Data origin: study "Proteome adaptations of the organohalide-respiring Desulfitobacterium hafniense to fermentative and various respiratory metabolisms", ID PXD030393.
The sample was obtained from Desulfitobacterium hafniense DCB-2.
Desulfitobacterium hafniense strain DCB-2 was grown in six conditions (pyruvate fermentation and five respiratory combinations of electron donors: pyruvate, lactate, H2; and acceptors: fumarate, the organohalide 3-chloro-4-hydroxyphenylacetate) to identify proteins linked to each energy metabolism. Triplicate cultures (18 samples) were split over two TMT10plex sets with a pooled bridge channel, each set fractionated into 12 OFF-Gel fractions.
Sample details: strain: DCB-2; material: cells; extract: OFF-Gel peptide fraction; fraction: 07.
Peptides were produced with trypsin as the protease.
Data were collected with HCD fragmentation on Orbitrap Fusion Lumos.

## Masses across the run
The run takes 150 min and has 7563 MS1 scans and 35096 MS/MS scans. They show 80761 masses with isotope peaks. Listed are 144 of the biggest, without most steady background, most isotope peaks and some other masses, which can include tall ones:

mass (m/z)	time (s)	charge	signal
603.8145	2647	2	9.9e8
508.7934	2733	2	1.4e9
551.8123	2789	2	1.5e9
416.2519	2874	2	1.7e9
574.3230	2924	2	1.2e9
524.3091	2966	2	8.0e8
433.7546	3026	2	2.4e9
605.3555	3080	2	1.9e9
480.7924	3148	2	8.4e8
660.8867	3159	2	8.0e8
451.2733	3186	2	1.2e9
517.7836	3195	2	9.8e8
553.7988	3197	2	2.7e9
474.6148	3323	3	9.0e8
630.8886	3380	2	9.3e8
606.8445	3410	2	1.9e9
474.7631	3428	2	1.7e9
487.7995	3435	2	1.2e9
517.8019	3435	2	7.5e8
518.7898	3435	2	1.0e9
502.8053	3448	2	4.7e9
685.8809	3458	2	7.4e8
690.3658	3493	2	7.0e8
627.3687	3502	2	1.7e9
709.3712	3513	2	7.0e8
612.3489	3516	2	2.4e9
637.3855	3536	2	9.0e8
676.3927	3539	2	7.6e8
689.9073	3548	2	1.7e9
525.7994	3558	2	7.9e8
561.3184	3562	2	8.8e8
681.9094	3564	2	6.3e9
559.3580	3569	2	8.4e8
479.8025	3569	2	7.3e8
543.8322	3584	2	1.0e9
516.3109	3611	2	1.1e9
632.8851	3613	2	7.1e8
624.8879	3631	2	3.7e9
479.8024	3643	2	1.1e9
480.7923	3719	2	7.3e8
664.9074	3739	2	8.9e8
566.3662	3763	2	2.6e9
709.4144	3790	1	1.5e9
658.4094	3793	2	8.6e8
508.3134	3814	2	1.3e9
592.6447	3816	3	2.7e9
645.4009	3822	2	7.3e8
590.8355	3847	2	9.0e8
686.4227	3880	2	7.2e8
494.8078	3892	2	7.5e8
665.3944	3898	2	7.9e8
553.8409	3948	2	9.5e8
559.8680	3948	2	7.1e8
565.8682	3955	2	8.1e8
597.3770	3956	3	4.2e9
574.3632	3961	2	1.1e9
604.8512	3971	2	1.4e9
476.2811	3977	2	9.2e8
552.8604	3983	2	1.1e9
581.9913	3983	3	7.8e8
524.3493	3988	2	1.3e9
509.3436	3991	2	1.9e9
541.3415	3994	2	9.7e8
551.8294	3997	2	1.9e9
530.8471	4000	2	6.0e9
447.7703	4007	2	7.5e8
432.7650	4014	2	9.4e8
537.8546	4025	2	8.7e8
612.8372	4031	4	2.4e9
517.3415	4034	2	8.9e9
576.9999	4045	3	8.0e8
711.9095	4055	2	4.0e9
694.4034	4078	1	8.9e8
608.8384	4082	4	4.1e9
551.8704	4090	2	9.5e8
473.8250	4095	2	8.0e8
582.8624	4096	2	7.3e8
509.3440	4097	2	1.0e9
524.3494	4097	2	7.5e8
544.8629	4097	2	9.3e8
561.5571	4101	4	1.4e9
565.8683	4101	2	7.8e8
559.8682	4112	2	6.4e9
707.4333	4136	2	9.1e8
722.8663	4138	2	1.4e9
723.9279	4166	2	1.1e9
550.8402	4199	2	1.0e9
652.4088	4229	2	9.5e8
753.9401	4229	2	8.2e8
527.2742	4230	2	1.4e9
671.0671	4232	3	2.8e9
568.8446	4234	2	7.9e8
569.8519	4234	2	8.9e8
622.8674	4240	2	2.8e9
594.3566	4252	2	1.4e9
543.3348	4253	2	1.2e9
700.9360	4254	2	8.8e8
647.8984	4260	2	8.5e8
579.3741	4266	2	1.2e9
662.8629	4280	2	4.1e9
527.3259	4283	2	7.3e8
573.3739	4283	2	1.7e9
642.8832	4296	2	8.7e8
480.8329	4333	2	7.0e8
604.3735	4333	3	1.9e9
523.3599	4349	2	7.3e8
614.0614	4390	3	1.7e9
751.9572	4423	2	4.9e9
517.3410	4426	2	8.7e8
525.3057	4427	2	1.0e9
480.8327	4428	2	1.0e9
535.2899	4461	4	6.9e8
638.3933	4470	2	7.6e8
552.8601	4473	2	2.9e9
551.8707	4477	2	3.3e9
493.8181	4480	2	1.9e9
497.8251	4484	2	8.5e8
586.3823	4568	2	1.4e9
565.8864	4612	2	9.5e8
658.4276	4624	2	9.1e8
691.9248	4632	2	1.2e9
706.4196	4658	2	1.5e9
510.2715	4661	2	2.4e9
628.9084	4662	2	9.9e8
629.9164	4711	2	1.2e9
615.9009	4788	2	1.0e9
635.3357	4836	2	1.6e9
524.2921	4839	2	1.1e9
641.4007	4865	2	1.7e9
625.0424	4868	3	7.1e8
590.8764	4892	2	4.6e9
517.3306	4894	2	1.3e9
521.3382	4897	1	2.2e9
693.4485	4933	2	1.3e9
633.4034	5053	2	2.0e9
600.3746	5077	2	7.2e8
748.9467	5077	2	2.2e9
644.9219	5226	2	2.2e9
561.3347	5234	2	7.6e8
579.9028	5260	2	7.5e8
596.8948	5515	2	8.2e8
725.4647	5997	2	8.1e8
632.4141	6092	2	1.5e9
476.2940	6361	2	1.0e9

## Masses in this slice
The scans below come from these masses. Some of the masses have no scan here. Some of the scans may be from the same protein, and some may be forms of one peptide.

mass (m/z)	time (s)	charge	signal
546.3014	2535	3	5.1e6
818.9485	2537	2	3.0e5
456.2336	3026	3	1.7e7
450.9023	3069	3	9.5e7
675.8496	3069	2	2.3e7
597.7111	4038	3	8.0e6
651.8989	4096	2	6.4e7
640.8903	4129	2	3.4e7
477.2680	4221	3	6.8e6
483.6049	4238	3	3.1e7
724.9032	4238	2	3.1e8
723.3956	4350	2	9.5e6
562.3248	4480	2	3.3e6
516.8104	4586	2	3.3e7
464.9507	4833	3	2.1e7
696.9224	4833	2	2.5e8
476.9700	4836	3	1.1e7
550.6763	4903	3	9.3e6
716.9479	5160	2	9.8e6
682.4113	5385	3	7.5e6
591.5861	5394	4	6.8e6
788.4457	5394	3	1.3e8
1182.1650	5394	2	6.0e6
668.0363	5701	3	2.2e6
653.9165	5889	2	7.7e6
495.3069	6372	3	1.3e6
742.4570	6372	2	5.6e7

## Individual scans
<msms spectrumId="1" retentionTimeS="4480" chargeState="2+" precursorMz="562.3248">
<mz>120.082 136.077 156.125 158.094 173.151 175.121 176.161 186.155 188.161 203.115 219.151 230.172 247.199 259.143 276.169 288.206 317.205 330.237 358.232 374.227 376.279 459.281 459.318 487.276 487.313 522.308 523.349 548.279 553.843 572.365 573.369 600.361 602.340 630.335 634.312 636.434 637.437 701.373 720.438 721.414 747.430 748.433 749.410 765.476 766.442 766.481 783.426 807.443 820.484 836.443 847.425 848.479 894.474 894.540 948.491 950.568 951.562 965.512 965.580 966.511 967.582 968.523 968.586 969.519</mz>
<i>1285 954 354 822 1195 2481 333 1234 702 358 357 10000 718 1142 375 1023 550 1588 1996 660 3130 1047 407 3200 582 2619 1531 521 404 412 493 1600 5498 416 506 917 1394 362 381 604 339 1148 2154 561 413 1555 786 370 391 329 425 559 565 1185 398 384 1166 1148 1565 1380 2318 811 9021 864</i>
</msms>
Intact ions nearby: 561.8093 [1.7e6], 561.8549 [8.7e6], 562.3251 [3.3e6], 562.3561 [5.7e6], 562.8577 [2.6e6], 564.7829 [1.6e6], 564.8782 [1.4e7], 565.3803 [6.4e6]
Top candidate: [+229.1629]-SGIDFVTR - 99%
Source protein: 3-oxoacyl-[acyl-carrier-protein] synthase 2 (Dhaf_3814, B8FRS0)
Explained peaks: 175.121 (y1), 276.169 (y2), 522.308 (y4), 807.443 (y7), 317.205 (b1), 374.227 (b2), 487.313 (b3), 602.340 (b4), 749.410 (b5), 848.479 (b6), 158.094 (y1-NH3), 259.143 (y2-NH3), 459.318 (a3), 721.414 (a5), 820.484 (a6), 120.082 (imm(F)), 230.172 (whole tag)

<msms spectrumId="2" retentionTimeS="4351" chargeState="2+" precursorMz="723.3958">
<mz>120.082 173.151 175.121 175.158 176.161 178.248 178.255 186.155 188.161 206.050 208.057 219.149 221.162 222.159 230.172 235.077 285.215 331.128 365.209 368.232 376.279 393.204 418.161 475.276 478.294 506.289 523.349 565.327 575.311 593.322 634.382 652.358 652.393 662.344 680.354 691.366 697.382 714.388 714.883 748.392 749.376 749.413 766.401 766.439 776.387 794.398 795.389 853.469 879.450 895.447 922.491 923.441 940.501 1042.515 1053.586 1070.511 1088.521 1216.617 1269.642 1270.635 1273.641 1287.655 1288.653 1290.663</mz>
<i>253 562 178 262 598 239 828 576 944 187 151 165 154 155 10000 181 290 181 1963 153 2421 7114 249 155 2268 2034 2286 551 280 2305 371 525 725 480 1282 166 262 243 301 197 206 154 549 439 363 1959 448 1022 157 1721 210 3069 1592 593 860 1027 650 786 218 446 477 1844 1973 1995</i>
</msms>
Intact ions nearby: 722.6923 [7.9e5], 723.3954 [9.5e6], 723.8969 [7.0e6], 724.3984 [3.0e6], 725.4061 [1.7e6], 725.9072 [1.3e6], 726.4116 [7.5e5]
Top candidate: [+229.1629]-M[+31.9898]ISSNEFK[+229.1629] - 90%
Source protein: Elongation factor P (efp, Q24UX6)
Explained peaks: 376.279 (y1), 523.349 (y2), 652.393 (y3), 766.439 (y4), 853.469 (y5), 940.501 (y6), 1053.586 (y7), 393.204 (b1), 506.289 (b2), 593.322 (b3), 680.354 (b4), 794.398 (b5), 923.441 (b6), 1070.511 (b7), 634.382 (y3-H2O), 749.413 (y4-NH3), 922.491 (y6-H2O), 575.311 (b3-H2O), 662.344 (b4-H2O), 776.387 (b5-H2O), 365.209 (a1), 478.294 (a2), 565.327 (a3), 652.358 (a4), 766.401 (a5), 895.447 (a6), 1042.515 (a7), 714.388 (prec-H2O++), 714.883 (prec-NH3++), 331.128 (internal-SNE), 418.161 (internal-SSNE), 120.082 (imm(F)), 230.172 (whole tag)

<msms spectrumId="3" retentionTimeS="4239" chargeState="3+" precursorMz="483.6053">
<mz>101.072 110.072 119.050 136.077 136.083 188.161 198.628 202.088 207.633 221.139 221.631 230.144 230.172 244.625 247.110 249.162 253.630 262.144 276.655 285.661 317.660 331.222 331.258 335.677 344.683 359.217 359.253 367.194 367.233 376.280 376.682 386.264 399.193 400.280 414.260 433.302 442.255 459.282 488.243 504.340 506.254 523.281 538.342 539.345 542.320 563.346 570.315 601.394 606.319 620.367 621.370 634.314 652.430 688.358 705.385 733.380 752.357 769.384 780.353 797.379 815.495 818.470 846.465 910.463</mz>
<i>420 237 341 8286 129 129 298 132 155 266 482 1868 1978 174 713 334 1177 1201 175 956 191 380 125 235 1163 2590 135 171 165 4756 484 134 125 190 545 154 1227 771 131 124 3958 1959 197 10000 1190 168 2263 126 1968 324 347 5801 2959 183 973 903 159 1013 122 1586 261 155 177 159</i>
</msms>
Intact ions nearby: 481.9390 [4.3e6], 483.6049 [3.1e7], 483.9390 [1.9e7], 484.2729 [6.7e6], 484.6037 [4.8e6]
Top candidate: [+229.1629]-EM[+15.9949]QYLYK[+229.1629] - 99%
Source protein: Elongation factor P (efp, Q24UX6)
Explained peaks: 376.280 (y1), 539.345 (y2), 652.430 (y3), 815.495 (y4), 359.217 (b1), 506.254 (b2), 634.314 (b3), 797.379 (b4), 910.463 (b5), 359.253 (y1-NH3), 442.255 (b2-CH4SO), 488.243 (b2-H2O), 570.315 (b3-CH4SO), 733.380 (b4-CH4SO), 780.353 (b4-NH3), 846.465 (b5-CH4SO), 331.222 (a1), 606.319 (a3), 769.384 (a4), 101.072 (imm(Q)), 136.077 (imm(Y)), 230.172 (whole tag)

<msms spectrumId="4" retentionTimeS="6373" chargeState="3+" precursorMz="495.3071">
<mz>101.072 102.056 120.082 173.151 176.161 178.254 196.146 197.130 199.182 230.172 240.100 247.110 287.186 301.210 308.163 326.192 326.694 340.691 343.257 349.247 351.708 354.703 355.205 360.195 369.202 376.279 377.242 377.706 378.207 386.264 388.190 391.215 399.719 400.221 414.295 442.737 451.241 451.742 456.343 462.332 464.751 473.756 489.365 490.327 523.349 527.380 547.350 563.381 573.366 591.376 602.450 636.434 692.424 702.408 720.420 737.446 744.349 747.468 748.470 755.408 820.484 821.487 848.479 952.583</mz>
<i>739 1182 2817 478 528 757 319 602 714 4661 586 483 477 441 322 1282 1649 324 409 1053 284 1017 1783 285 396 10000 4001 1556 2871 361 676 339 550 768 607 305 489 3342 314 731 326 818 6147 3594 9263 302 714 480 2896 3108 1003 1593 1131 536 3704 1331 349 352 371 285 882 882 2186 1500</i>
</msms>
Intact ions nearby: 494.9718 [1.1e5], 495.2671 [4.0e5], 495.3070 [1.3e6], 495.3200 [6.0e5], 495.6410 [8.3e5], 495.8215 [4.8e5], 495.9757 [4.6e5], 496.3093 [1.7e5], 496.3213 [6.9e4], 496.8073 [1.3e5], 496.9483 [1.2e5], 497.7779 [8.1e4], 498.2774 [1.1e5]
Top candidate: [+229.1629]-FLTEQIFK[+229.1629] - 99%
Source protein: Asparagine--tRNA ligase (asnS, Q24MK1)
Explained peaks: 376.279 (y1), 523.349 (y2), 636.434 (y3), 377.242 (b1), 490.327 (b2), 591.376 (b3), 720.420 (b4), 848.479 (b5), 747.468 (y4-NH3), 573.366 (b3-H2O), 702.408 (b4-H2O), 349.247 (a1), 462.332 (a2), 563.381 (a3), 692.424 (a4), 820.484 (a5), 101.072 (imm(Q)), 102.056 (imm(E)), 120.082 (imm(F)), 230.172 (whole tag), 821.487 (a5 iso1)

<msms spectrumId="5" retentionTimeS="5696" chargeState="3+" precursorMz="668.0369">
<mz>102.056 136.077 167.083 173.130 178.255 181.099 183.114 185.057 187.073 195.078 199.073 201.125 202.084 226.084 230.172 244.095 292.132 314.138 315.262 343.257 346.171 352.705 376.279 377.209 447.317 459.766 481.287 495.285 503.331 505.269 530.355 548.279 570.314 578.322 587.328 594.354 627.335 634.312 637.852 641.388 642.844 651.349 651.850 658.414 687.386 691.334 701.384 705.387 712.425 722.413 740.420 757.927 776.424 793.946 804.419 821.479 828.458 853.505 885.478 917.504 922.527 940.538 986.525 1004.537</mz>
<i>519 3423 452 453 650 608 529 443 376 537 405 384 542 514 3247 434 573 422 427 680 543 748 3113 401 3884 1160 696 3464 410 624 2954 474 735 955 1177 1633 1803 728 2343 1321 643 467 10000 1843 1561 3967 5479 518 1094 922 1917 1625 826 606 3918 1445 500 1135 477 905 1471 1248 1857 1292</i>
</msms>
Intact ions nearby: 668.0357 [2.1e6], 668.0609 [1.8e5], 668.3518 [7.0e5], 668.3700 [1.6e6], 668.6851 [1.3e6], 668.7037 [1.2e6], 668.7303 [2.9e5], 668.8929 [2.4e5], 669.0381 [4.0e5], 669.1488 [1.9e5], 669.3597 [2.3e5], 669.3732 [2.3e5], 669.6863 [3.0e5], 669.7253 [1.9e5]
Top candidate: [+229.1629]-M[+15.9949]QEGILSLYQM[+15.9949]AK[+229.1629] - 99%
Source protein: Acetyl-coenzyme A carboxylase carboxyl transferase subunit beta (accD, B8FTK7)
Explained peaks: 376.279 (y1), 447.317 (y2), 594.354 (y3), 722.413 (y4), 885.478 (y5), 377.209 (b1), 505.269 (b2), 634.312 (b3), 691.334 (b4), 804.419 (b5), 917.504 (b6), 1004.537 (b7), 530.355 (y3-CH4SO), 658.414 (y4-CH4SO), 705.387 (y4-NH3), 821.479 (y5-CH4SO), 740.420 (y11-H2O++), 570.314 (b3-CH4SO), 627.335 (b4-CH4SO), 853.505 (b6-CH4SO), 940.538 (b7-CH4SO), 986.525 (b7-H2O), 776.424 (a5), 102.056 (imm(E)), 136.077 (imm(Y)), 230.172 (whole tag)

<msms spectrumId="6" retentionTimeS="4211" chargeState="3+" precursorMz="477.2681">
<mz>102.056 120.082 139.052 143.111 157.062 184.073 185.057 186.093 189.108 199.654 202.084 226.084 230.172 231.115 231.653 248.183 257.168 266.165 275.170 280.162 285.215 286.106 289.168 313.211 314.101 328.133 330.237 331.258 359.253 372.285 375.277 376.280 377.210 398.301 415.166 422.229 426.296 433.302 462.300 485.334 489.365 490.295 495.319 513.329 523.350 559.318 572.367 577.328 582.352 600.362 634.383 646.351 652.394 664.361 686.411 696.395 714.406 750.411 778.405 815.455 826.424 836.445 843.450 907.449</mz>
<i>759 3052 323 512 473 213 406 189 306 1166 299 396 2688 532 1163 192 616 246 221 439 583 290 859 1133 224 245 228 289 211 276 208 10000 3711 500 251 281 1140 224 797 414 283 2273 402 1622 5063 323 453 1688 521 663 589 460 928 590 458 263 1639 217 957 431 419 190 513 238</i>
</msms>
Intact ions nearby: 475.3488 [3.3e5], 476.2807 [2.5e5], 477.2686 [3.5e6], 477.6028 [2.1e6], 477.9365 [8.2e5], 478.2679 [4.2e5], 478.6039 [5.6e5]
Against scan 2, the neutral mass is about 15.99 Da lighter. The peaks in common include scan 2's y1, y2 and y3. Moved by the same mass: scan 2's b1 to 377.210, b2 to 490.295, b3 to 577.328, b4 to 664.361, b5 to 778.405.
Top candidate: [+229.1629]-M[+15.9949]ISSNEFK[+229.1629] - 99%
Source protein: Elongation factor P (efp, Q24UX6)
Explained peaks: 376.280 (y1), 523.350 (y2), 652.394 (y3), 377.210 (b1), 490.295 (b2), 577.328 (b3), 664.361 (b4), 778.405 (b5), 907.449 (b6), 359.253 (y1-NH3), 634.383 (y3-H2O), 836.445 (y5-NH3), 426.296 (b2-CH4SO), 513.329 (b3-CH4SO), 559.318 (b3-H2O), 600.362 (b4-CH4SO), 646.351 (b4-H2O), 714.406 (b5-CH4SO), 843.450 (b6-CH4SO), 462.300 (a2), 750.411 (a5), 184.073 (internal-SN-H2O), 202.084 (internal-SN), 102.056 (imm(E)), 120.082 (imm(F)), 230.172 (whole tag)

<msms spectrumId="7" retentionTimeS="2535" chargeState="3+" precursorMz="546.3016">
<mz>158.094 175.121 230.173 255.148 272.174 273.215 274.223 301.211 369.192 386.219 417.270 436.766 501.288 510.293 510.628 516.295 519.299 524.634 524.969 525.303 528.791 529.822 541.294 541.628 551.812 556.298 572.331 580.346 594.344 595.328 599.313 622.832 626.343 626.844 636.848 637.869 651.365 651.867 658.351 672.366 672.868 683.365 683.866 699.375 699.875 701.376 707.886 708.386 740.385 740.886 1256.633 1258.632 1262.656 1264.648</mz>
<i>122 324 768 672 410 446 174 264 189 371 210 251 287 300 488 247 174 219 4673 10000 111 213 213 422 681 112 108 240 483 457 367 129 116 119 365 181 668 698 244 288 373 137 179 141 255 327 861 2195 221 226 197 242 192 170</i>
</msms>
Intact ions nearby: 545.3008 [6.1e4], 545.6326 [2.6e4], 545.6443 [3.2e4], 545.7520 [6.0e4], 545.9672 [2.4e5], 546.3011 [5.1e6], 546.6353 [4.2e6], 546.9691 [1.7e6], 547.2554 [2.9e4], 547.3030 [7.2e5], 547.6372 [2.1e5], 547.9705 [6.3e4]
Top candidate: [+229.1629]-AM[+15.9949]STEK[+229.1629]ENPR - 90%
Source protein: 3-oxoacyl-[acyl-carrier-protein] synthase 2 (Dhaf_3814, B8FRS0)
Explained peaks: 175.121 (y1), 272.174 (y2), 386.219 (y3), 436.766 (y5++), 501.288 (y6++), 551.812 (y7++), 595.328 (y8++), 301.211 (b1), 626.343 (b7++), 683.365 (b8++), 158.094 (y1-NH3), 255.148 (y2-NH3), 369.192 (y3-NH3), 572.331 (b4-CH4SO), 701.376 (b5-CH4SO), 273.215 (a1), 524.969 (prec-CH4SO+++), 230.173 (whole tag), 626.844 (b7++ iso1), 683.866 (b8++ iso1)

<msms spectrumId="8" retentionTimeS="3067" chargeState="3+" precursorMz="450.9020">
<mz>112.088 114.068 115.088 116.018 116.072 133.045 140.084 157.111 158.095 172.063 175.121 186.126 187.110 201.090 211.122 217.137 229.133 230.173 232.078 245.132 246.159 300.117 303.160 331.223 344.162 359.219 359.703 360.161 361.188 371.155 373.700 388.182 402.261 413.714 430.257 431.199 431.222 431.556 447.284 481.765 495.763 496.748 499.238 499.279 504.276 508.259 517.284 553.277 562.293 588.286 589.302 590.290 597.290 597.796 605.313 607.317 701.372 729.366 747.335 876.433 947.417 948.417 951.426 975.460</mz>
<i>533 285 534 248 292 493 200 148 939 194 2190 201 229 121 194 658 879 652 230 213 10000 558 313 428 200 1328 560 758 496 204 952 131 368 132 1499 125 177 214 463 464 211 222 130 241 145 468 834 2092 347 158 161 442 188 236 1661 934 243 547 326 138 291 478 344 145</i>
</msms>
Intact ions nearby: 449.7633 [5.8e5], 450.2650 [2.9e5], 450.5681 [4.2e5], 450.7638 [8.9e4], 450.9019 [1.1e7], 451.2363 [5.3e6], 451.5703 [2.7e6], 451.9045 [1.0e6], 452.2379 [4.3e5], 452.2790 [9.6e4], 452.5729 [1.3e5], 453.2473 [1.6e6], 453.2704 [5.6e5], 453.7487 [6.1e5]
Top candidate: [+229.1629]-EAC[+57.0215]RPFDAR - 99%
Source protein: 3-oxoacyl-[acyl-carrier-protein] synthase 2 (Dhaf_3814, B8FRS0)
Explained peaks: 175.121 (y1), 246.159 (y2), 361.188 (y3), 508.259 (y4), 605.313 (y5), 303.160 (y5++), 496.748 (y8++), 359.219 (b1), 430.257 (b2), 590.290 (b3), 373.700 (b4++), 495.763 (b6++), 553.277 (b7++), 157.111 (y1-H2O), 158.095 (y1-NH3), 229.133 (y2-NH3), 344.162 (y3-NH3), 588.286 (y5-NH3), 975.460 (y8-NH3), 729.366 (b4-NH3), 413.714 (b5-NH3++), 331.223 (a1), 402.261 (a2), 562.293 (a3), 217.137 (internal-PF-CO), 232.078 (internal-AC[+57.0215]), 245.132 (internal-PF), 360.161 (internal-PFD), 388.182 (internal-AC[+57.0215]R), 431.199 (internal-PFDA), 112.088 (imm(R-NH3)), 133.045 (imm(C(cam))), 230.173 (whole tag)

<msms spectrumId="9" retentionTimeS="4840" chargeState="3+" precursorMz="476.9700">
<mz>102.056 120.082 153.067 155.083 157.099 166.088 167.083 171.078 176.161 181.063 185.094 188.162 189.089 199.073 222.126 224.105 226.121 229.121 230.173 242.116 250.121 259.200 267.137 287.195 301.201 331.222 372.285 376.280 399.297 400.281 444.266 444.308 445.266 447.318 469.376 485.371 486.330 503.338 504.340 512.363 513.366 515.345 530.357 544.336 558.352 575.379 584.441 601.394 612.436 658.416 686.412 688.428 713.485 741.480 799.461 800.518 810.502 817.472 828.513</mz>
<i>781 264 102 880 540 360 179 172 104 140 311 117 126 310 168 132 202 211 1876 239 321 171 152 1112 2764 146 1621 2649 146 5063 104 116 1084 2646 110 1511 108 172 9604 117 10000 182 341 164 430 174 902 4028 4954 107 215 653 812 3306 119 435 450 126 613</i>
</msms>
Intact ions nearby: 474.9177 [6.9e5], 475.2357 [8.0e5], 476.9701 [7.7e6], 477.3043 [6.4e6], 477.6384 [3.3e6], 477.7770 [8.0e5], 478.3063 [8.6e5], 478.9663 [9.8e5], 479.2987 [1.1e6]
Top candidate: [+229.1629]-GLLVESPGAK[+229.1629] - 99%
Source protein: Asparagine--tRNA ligase (asnS, Q24MK1)
Explained peaks: 376.280 (y1), 447.318 (y2), 504.340 (y3), 601.394 (y4), 301.201 (y4++), 688.428 (y5), 817.472 (y6), 287.195 (b1), 400.281 (b2), 513.366 (b3), 612.436 (b4), 741.480 (b5), 828.513 (b6), 486.330 (y3-H2O), 799.461 (y6-H2O), 810.502 (b6-H2O), 259.200 (a1), 372.285 (a2), 485.371 (a3), 584.441 (a4), 713.485 (a5), 800.518 (a6), 155.083 (internal-PG), 157.099 (internal-SP-CO), 167.083 (internal-SP-H2O), 185.094 (internal-SP), 224.105 (internal-SPG-H2O), 226.121 (internal-PGA), 229.121 (internal-VE), 242.116 (internal-SPG), 102.056 (imm(E)), 230.173 (whole tag)

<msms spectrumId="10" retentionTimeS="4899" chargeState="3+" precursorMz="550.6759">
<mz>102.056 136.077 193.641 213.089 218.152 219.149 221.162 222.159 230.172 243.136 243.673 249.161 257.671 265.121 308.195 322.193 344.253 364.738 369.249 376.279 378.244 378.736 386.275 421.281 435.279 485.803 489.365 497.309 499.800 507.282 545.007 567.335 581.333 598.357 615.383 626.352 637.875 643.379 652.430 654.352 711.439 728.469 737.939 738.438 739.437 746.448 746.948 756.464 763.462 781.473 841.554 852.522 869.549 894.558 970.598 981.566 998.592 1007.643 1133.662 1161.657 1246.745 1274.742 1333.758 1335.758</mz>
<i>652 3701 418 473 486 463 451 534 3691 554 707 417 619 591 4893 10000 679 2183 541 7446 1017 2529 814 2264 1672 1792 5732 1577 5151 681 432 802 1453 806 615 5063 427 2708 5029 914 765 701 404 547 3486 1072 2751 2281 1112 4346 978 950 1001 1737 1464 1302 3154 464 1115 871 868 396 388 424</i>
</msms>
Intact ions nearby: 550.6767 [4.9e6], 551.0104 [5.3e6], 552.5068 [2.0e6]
Top candidate: [+229.1629]-RQEIIEYLK[+229.1629] - 99%
Source protein: Methyltransferase FkbM family (Dhaf_4179, B8FTU5)
Explained peaks: 376.279 (y1), 489.365 (y2), 652.430 (y3), 781.473 (y4), 894.558 (y5), 1007.643 (y6), 386.275 (b1), 193.641 (b1++), 257.671 (b2++), 643.379 (b3), 322.193 (b3++), 756.464 (b4), 378.736 (b4++), 869.549 (b5), 435.279 (b5++), 998.592 (b6), 499.800 (b6++), 1161.657 (b7), 581.333 (b7++), 1274.742 (b8), 637.875 (b8++), 763.462 (y4-H2O), 1246.745 (y8-H2O), 497.309 (b2-NH3), 626.352 (b3-NH3), 739.437 (b4-NH3), 852.522 (b5-NH3), 981.566 (b6-NH3), 615.383 (a3), 728.469 (a4), 841.554 (a5), 970.598 (a6), 1133.662 (a7), 243.136 (internal-EI), 102.056 (imm(E)), 136.077 (imm(Y)), 230.172 (whole tag)

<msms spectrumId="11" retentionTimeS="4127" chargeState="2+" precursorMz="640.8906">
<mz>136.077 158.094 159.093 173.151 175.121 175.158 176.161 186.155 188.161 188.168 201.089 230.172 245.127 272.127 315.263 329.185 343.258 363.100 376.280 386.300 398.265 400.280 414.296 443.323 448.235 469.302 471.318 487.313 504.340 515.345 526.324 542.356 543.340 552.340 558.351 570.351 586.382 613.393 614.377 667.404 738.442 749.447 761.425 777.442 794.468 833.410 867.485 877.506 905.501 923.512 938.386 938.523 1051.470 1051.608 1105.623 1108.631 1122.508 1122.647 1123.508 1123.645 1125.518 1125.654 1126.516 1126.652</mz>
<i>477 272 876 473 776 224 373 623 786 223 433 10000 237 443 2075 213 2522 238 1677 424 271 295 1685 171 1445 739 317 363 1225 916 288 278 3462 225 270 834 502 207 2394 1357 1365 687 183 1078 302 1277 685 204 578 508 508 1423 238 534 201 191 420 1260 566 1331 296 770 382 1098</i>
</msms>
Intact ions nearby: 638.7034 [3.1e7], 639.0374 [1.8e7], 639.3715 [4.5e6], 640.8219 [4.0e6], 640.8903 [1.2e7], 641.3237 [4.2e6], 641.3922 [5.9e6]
Top candidate: [+229.1629]-LAEAYQK[+229.1629] - 99%
Source protein: Acetyl-coenzyme A carboxylase carboxyl transferase subunit beta (accD, B8FTK7)
Explained peaks: 376.280 (y1), 504.340 (y2), 667.404 (y3), 738.442 (y4), 867.485 (y5), 938.523 (y6), 343.258 (b1), 414.296 (b2), 543.340 (b3), 614.377 (b4), 777.442 (b5), 905.501 (b6), 487.313 (y2-NH3), 315.263 (a1), 386.300 (a2), 515.345 (a3), 586.382 (a4), 749.447 (a5), 877.506 (a6), 201.089 (internal-AE), 272.127 (internal-AEA), 136.077 (imm(Y)), 230.172 (whole tag)
Probably co-isolated: [+229.1629]-LGASC[+57.0215]DWSR (2+), giving 175.121 (y1), 400.280 (b2), 448.235 (y3), 471.318 (b3), 558.351 (b4), 833.410 (b6), 938.386 (y8)

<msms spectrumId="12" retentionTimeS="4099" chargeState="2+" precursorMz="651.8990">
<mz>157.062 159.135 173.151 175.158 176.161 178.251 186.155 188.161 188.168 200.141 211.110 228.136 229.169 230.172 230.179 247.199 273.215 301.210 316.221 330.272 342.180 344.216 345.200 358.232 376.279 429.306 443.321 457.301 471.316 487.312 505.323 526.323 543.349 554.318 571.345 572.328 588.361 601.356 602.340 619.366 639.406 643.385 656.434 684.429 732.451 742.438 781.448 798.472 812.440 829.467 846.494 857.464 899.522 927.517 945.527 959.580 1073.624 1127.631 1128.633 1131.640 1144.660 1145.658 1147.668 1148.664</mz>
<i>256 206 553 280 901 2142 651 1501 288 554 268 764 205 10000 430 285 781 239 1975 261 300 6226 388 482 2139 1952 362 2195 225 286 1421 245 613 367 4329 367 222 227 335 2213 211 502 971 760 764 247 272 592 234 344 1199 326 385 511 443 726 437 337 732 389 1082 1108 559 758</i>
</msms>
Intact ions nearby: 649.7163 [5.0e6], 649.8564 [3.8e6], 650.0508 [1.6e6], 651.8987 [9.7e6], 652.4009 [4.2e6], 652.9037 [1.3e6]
Top candidate: [+229.1629]-NININEK[+229.1629] - 99%
Source protein: YdjG (Dhaf_3076, B8G038)
Explained peaks: 376.279 (y1), 505.323 (y2), 619.366 (y3), 732.451 (y4), 846.494 (y5), 959.580 (y6), 344.216 (b1), 457.301 (b2), 571.345 (b3), 684.429 (b4), 798.472 (b5), 927.517 (b6), 487.312 (y2-H2O), 601.356 (y3-H2O), 602.340 (y3-NH3), 829.467 (y5-NH3), 554.318 (b3-NH3), 781.448 (b5-NH3), 316.221 (a1), 429.306 (a2), 543.349 (a3), 656.434 (a4), 899.522 (a6), 643.385 (prec-NH3++), 200.141 (internal-IN-CO), 228.136 (internal-IN), 342.180 (internal-NIN), 230.172 (whole tag)

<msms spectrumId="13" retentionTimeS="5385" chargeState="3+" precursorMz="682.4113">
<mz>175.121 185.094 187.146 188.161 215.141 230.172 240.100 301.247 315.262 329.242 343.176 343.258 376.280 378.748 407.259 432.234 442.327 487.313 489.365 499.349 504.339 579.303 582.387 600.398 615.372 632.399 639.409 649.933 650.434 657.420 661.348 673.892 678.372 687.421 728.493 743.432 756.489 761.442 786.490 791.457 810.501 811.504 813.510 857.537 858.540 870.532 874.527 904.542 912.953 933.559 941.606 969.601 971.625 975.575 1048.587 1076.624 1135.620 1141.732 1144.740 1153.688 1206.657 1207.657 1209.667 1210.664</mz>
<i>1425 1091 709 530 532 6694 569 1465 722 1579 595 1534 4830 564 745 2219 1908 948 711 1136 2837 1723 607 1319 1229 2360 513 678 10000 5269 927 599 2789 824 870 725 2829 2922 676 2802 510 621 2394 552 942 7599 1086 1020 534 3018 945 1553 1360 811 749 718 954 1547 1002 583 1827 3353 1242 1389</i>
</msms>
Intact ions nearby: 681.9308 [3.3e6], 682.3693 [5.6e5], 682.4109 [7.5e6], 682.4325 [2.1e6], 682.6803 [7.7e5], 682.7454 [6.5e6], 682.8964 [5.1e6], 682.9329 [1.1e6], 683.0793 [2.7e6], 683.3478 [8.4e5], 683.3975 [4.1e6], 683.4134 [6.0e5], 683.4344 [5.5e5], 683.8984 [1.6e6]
Top candidate: [+229.1629]-IVGTGVGGVTTLEQQK[+229.1629] - 99%
Source protein: 3-oxoacyl-[acyl-carrier-protein] synthase 2 (Dhaf_3814, B8FRS0)
Explained peaks: 376.280 (y1), 504.339 (y2), 632.399 (y3), 761.442 (y4), 874.527 (y5), 975.575 (y6), 1076.624 (y7), 343.258 (b1), 442.327 (b2), 499.349 (b3), 600.398 (b4), 657.420 (b5), 756.489 (b6), 813.510 (b7), 870.532 (b8), 969.601 (b9), 487.313 (y2-NH3), 615.372 (y3-NH3), 743.432 (y4-H2O), 582.387 (b4-H2O), 639.409 (b5-H2O), 1153.688 (b11-H2O), 315.262 (a1), 728.493 (a6), 941.606 (a9), 187.146 (internal-TL-CO), 215.141 (internal-TL), 230.172 (whole tag)

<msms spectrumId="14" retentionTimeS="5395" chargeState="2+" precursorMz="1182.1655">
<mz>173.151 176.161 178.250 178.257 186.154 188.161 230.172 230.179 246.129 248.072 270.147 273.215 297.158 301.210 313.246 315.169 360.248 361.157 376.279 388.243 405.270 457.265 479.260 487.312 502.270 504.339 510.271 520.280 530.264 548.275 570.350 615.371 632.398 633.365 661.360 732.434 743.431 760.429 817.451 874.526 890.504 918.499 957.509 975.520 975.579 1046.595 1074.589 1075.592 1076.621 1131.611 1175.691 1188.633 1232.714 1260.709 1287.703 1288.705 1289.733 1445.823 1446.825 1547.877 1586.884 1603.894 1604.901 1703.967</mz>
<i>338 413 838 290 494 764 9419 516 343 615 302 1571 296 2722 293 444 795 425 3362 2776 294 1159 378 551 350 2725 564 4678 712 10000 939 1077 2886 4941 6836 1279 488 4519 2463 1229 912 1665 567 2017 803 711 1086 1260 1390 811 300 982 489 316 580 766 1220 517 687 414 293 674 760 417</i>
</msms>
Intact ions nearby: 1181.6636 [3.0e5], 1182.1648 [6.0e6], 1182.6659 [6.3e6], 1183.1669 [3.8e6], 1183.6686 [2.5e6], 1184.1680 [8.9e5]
Compared with scan 13, the neutral mass is about 318.10 Da heavier. Shared peaks include scan 13's y1, y2, y3, y5, y6 and y7. Moved by the same mass: that scan's b1 to 661.360 (b4 here), b2 to 760.429 (b5 here), b3 to 817.451 (b6 here), b4 to 918.499 (b7 here), b5 to 975.520 (b8 here).
Top candidate: [+229.1629]-ASC[+57.0215]IVGTGVGGVTTLEQQK[+229.1629] - 99%
Source protein: 3-oxoacyl-[acyl-carrier-protein] synthase 2 (Dhaf_3814, B8FRS0)
Explained peaks: 376.279 (y1), 504.339 (y2), 632.398 (y3), 874.526 (y5), 975.579 (y6), 1076.621 (y7), 1175.691 (y8), 1232.714 (y9), 1289.733 (y10), 1445.823 (y12), 1603.894 (y14), 301.210 (b1), 388.243 (b2), 548.275 (b3), 661.360 (b4), 760.429 (b5), 817.451 (b6), 918.499 (b7), 975.520 (b8), 1074.589 (b9), 1131.611 (b10), 1188.633 (b11), 1287.703 (b12), 487.312 (y2-NH3), 615.371 (y3-NH3), 743.431 (y4-H2O), 1586.884 (y14-NH3), 530.264 (b3-H2O), 957.509 (b8-H2O), 273.215 (a1), 360.248 (a2), 520.280 (a3), 633.365 (a4), 732.434 (a5), 890.504 (a7), 1046.595 (a9), 248.072 (internal-SC[+57.0215]), 315.169 (internal-VGTG), 361.157 (internal-SC[+57.0215]I), 230.172 (whole tag), 1075.592 (b9 iso1), 1288.705 (b12 iso1), 1446.825 (y12 iso1), 1604.901 (y14 iso1)

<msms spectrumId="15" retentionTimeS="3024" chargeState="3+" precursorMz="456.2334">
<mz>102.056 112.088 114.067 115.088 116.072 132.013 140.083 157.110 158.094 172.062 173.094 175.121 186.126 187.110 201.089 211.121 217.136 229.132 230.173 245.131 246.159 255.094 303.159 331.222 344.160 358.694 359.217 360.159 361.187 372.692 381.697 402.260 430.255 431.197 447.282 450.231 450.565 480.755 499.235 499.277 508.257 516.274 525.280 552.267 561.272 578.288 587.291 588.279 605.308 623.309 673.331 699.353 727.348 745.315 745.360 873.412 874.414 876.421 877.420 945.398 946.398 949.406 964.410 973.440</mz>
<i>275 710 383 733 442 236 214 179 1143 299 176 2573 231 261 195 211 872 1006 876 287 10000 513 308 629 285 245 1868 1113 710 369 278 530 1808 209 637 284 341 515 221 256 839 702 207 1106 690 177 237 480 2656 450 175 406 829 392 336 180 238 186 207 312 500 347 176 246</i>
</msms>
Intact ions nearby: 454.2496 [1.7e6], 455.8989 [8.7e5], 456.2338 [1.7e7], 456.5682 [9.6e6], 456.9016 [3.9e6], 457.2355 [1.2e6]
Top candidate: no reliable match

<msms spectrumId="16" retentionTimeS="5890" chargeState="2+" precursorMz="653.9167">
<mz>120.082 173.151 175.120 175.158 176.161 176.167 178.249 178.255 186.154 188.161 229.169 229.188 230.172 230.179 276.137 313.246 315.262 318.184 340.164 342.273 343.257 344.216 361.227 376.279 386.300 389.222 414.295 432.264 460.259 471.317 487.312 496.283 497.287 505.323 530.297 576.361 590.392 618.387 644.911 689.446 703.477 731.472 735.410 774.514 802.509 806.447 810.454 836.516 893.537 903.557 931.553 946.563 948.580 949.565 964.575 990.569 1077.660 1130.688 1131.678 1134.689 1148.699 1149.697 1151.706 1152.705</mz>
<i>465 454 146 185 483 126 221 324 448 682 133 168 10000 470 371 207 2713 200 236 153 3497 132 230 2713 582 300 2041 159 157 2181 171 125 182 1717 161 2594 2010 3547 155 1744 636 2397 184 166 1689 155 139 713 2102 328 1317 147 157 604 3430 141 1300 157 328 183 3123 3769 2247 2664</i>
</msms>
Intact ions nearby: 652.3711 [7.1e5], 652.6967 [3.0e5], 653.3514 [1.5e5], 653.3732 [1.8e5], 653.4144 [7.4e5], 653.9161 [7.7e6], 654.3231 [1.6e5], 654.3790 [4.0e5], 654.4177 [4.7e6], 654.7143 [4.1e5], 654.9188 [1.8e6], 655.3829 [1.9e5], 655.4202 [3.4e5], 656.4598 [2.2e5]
Top candidate: [+229.1629]-LAGFLAEK[+229.1629] - 99%
Source protein: YdjG (Dhaf_3076, B8G038)
Explained peaks: 376.279 (y1), 505.323 (y2), 576.361 (y3), 689.446 (y4), 836.516 (y5), 893.537 (y6), 964.575 (y7), 343.257 (b1), 414.295 (b2), 471.317 (b3), 618.387 (b4), 731.472 (b5), 802.509 (b6), 931.553 (b7), 487.312 (y2-H2O), 946.563 (y7-H2O), 315.262 (a1), 386.300 (a2), 590.392 (a4), 703.477 (a5), 774.514 (a6), 903.557 (a7), 644.911 (prec-H2O++), 276.137 (internal-AGF), 318.184 (internal-GFL), 389.222 (internal-AGFL), 120.082 (imm(F)), 230.172 (whole tag)

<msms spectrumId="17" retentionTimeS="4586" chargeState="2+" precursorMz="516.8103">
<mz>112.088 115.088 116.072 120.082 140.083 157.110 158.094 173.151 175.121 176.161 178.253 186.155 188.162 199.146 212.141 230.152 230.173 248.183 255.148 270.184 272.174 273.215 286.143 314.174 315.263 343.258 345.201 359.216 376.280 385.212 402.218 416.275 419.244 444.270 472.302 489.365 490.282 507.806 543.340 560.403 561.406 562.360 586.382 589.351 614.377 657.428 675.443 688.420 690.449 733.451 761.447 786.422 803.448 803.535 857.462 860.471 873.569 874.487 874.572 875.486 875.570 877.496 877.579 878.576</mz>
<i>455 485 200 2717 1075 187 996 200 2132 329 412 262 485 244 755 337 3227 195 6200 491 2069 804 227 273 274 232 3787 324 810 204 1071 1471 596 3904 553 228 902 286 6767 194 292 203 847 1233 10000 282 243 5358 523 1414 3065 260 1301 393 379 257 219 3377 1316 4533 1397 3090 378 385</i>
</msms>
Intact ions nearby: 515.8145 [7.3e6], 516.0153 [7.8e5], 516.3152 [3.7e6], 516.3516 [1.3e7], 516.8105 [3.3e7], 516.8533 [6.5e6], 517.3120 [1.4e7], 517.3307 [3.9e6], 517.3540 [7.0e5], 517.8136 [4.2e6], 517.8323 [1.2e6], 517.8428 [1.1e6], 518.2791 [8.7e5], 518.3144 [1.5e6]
Top candidate: [+229.1629]-DVVAFPR - 99%
Source protein: Asparagine--tRNA ligase (asnS, Q24MK1)
Explained peaks: 175.121 (y1), 272.174 (y2), 419.244 (y3), 490.282 (y4), 589.351 (y5), 688.420 (y6), 345.201 (b1), 444.270 (b2), 543.340 (b3), 614.377 (b4), 761.447 (b5), 157.110 (y1-H2O), 158.094 (y1-NH3), 255.148 (y2-NH3), 402.218 (y3-NH3), 416.275 (a2), 586.382 (a4), 733.451 (a5), 507.806 (prec-H2O++), 199.146 (internal-VV), 270.184 (internal-VVA), 112.088 (imm(R-NH3)), 120.082 (imm(F)), 230.173 (whole tag)

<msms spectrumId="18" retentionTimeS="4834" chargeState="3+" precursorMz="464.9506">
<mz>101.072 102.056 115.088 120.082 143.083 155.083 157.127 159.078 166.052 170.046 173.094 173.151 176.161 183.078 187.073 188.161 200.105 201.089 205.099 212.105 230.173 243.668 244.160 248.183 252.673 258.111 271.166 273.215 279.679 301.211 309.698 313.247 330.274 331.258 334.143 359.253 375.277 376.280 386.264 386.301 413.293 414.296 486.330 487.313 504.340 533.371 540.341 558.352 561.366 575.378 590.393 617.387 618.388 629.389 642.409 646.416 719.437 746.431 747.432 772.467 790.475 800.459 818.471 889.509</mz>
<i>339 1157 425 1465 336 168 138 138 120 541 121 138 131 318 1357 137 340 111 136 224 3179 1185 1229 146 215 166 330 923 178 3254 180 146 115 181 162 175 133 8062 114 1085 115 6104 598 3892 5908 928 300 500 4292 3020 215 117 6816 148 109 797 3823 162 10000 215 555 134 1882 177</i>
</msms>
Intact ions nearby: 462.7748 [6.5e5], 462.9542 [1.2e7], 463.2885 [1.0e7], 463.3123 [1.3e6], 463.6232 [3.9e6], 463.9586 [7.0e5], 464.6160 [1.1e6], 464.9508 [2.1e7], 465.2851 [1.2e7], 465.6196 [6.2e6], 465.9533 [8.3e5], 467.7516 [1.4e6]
Top candidate: [+229.1629]-ALFGEAAQK[+229.1629] - 99%
Source protein: 3-oxoacyl-[acyl-carrier-protein] synthase 2 (Dhaf_3814, B8FRS0)
Explained peaks: 376.280 (y1), 504.340 (y2), 252.673 (y2++), 575.378 (y3), 646.416 (y4), 301.211 (b1), 414.296 (b2), 561.366 (b3), 618.388 (b4), 747.432 (b5), 818.471 (b6), 889.509 (b7), 359.253 (y1-NH3), 486.330 (y2-H2O), 487.313 (y2-NH3), 244.160 (y2-NH3++), 558.352 (y3-NH3), 279.679 (y3-NH3++), 629.389 (y4-NH3), 800.459 (b6-H2O), 273.215 (a1), 386.301 (a2), 533.371 (a3), 590.393 (a4), 719.437 (a5), 790.475 (a6), 115.088 (internal-AA-CO), 143.083 (internal-AA), 159.078 (internal-GE-CO), 173.094 (internal-EA-CO), 183.078 (internal-EA-H2O), 187.073 (internal-GE), 200.105 (internal-AQ), 201.089 (internal-EA), 205.099 (internal-FG), 258.111 (internal-GEA), 334.143 (internal-FGE), 101.072 (imm(Q)), 102.056 (imm(E)), 120.082 (imm(F)), 230.173 (whole tag)

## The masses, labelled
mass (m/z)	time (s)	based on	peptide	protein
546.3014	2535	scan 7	[+229.1629]-AM[+15.9949]STEK[+229.1629]ENPR	3-oxoacyl-[acyl-carrier-protein] synthase 2 (B8FRS0)
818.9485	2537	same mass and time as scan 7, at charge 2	[+229.1629]-AM[+15.9949]STEK[+229.1629]ENPR	3-oxoacyl-[acyl-carrier-protein] synthase 2 (B8FRS0)
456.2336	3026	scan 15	unknown	-
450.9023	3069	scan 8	[+229.1629]-EAC[+57.0215]RPFDAR	3-oxoacyl-[acyl-carrier-protein] synthase 2 (B8FRS0)
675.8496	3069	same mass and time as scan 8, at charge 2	[+229.1629]-EAC[+57.0215]RPFDAR	3-oxoacyl-[acyl-carrier-protein] synthase 2 (B8FRS0)
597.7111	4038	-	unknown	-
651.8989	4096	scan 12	[+229.1629]-NININEK[+229.1629]	YdjG (B8G038)
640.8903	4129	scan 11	[+229.1629]-LAEAYQK[+229.1629]	accD
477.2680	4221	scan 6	[+229.1629]-M[+15.9949]ISSNEFK[+229.1629]	efp
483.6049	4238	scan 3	[+229.1629]-EM[+15.9949]QYLYK[+229.1629]	efp
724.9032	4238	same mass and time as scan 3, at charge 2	[+229.1629]-EM[+15.9949]QYLYK[+229.1629]	efp
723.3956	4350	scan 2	[+229.1629]-M[+31.9898]ISSNEFK[+229.1629]	efp
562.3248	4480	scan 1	[+229.1629]-SGIDFVTR	3-oxoacyl-[acyl-carrier-protein] synthase 2 (B8FRS0)
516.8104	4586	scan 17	[+229.1629]-DVVAFPR	asnS
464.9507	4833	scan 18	[+229.1629]-ALFGEAAQK[+229.1629]	3-oxoacyl-[acyl-carrier-protein] synthase 2 (B8FRS0)
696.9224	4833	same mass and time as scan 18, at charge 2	[+229.1629]-ALFGEAAQK[+229.1629]	3-oxoacyl-[acyl-carrier-protein] synthase 2 (B8FRS0)
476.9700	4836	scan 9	[+229.1629]-GLLVESPGAK[+229.1629]	asnS
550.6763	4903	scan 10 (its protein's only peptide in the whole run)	[+229.1629]-RQEIIEYLK[+229.1629]	Methyltransferase FkbM family (B8FTU5) (rests on one peptide)
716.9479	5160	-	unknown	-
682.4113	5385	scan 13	[+229.1629]-IVGTGVGGVTTLEQQK[+229.1629]	3-oxoacyl-[acyl-carrier-protein] synthase 2 (B8FRS0)
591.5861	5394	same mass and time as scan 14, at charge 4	[+229.1629]-ASC[+57.0215]IVGTGVGGVTTLEQQK[+229.1629]	3-oxoacyl-[acyl-carrier-protein] synthase 2 (B8FRS0)
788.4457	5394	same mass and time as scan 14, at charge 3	[+229.1629]-ASC[+57.0215]IVGTGVGGVTTLEQQK[+229.1629]	3-oxoacyl-[acyl-carrier-protein] synthase 2 (B8FRS0)
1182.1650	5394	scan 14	[+229.1629]-ASC[+57.0215]IVGTGVGGVTTLEQQK[+229.1629]	3-oxoacyl-[acyl-carrier-protein] synthase 2 (B8FRS0)
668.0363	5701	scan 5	[+229.1629]-M[+15.9949]QEGILSLYQM[+15.9949]AK[+229.1629]	accD
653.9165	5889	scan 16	[+229.1629]-LAGFLAEK[+229.1629]	YdjG (B8G038)
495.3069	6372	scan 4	[+229.1629]-FLTEQIFK[+229.1629]	asnS
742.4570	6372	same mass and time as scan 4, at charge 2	[+229.1629]-FLTEQIFK[+229.1629]	asnS

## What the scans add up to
- Scans 1, 7, 8, 13, 14 and 18: 6 peptides of 3-oxoacyl-[acyl-carrier-protein] synthase 2 (Dhaf_3814, B8FRS0). These scans cover residues 33-40, 101-119, 208-226 and 321-329 of its 412 residues.
- Scans 2, 3 and 6: 2 peptides of Elongation factor P (efp, Q24UX6). These scans cover residues 1-8 and 69-75 of its 185 residues.
- Scans 4, 9 and 17: 3 peptides of Asparagine--tRNA ligase (asnS, Q24MK1). These scans cover residues 77-86, 341-348 and 450-456 of its 463 residues.
- Scans 5 and 11: 2 peptides of Acetyl-coenzyme A carboxylase carboxyl transferase subunit beta (accD, B8FTK7). These scans cover residues 117-123 and 189-201 of its 304 residues.
- Scans 12 and 16: 2 peptides of YdjG (Dhaf_3076, B8G038). These scans cover residues 230-237 and 277-283 of its 353 residues.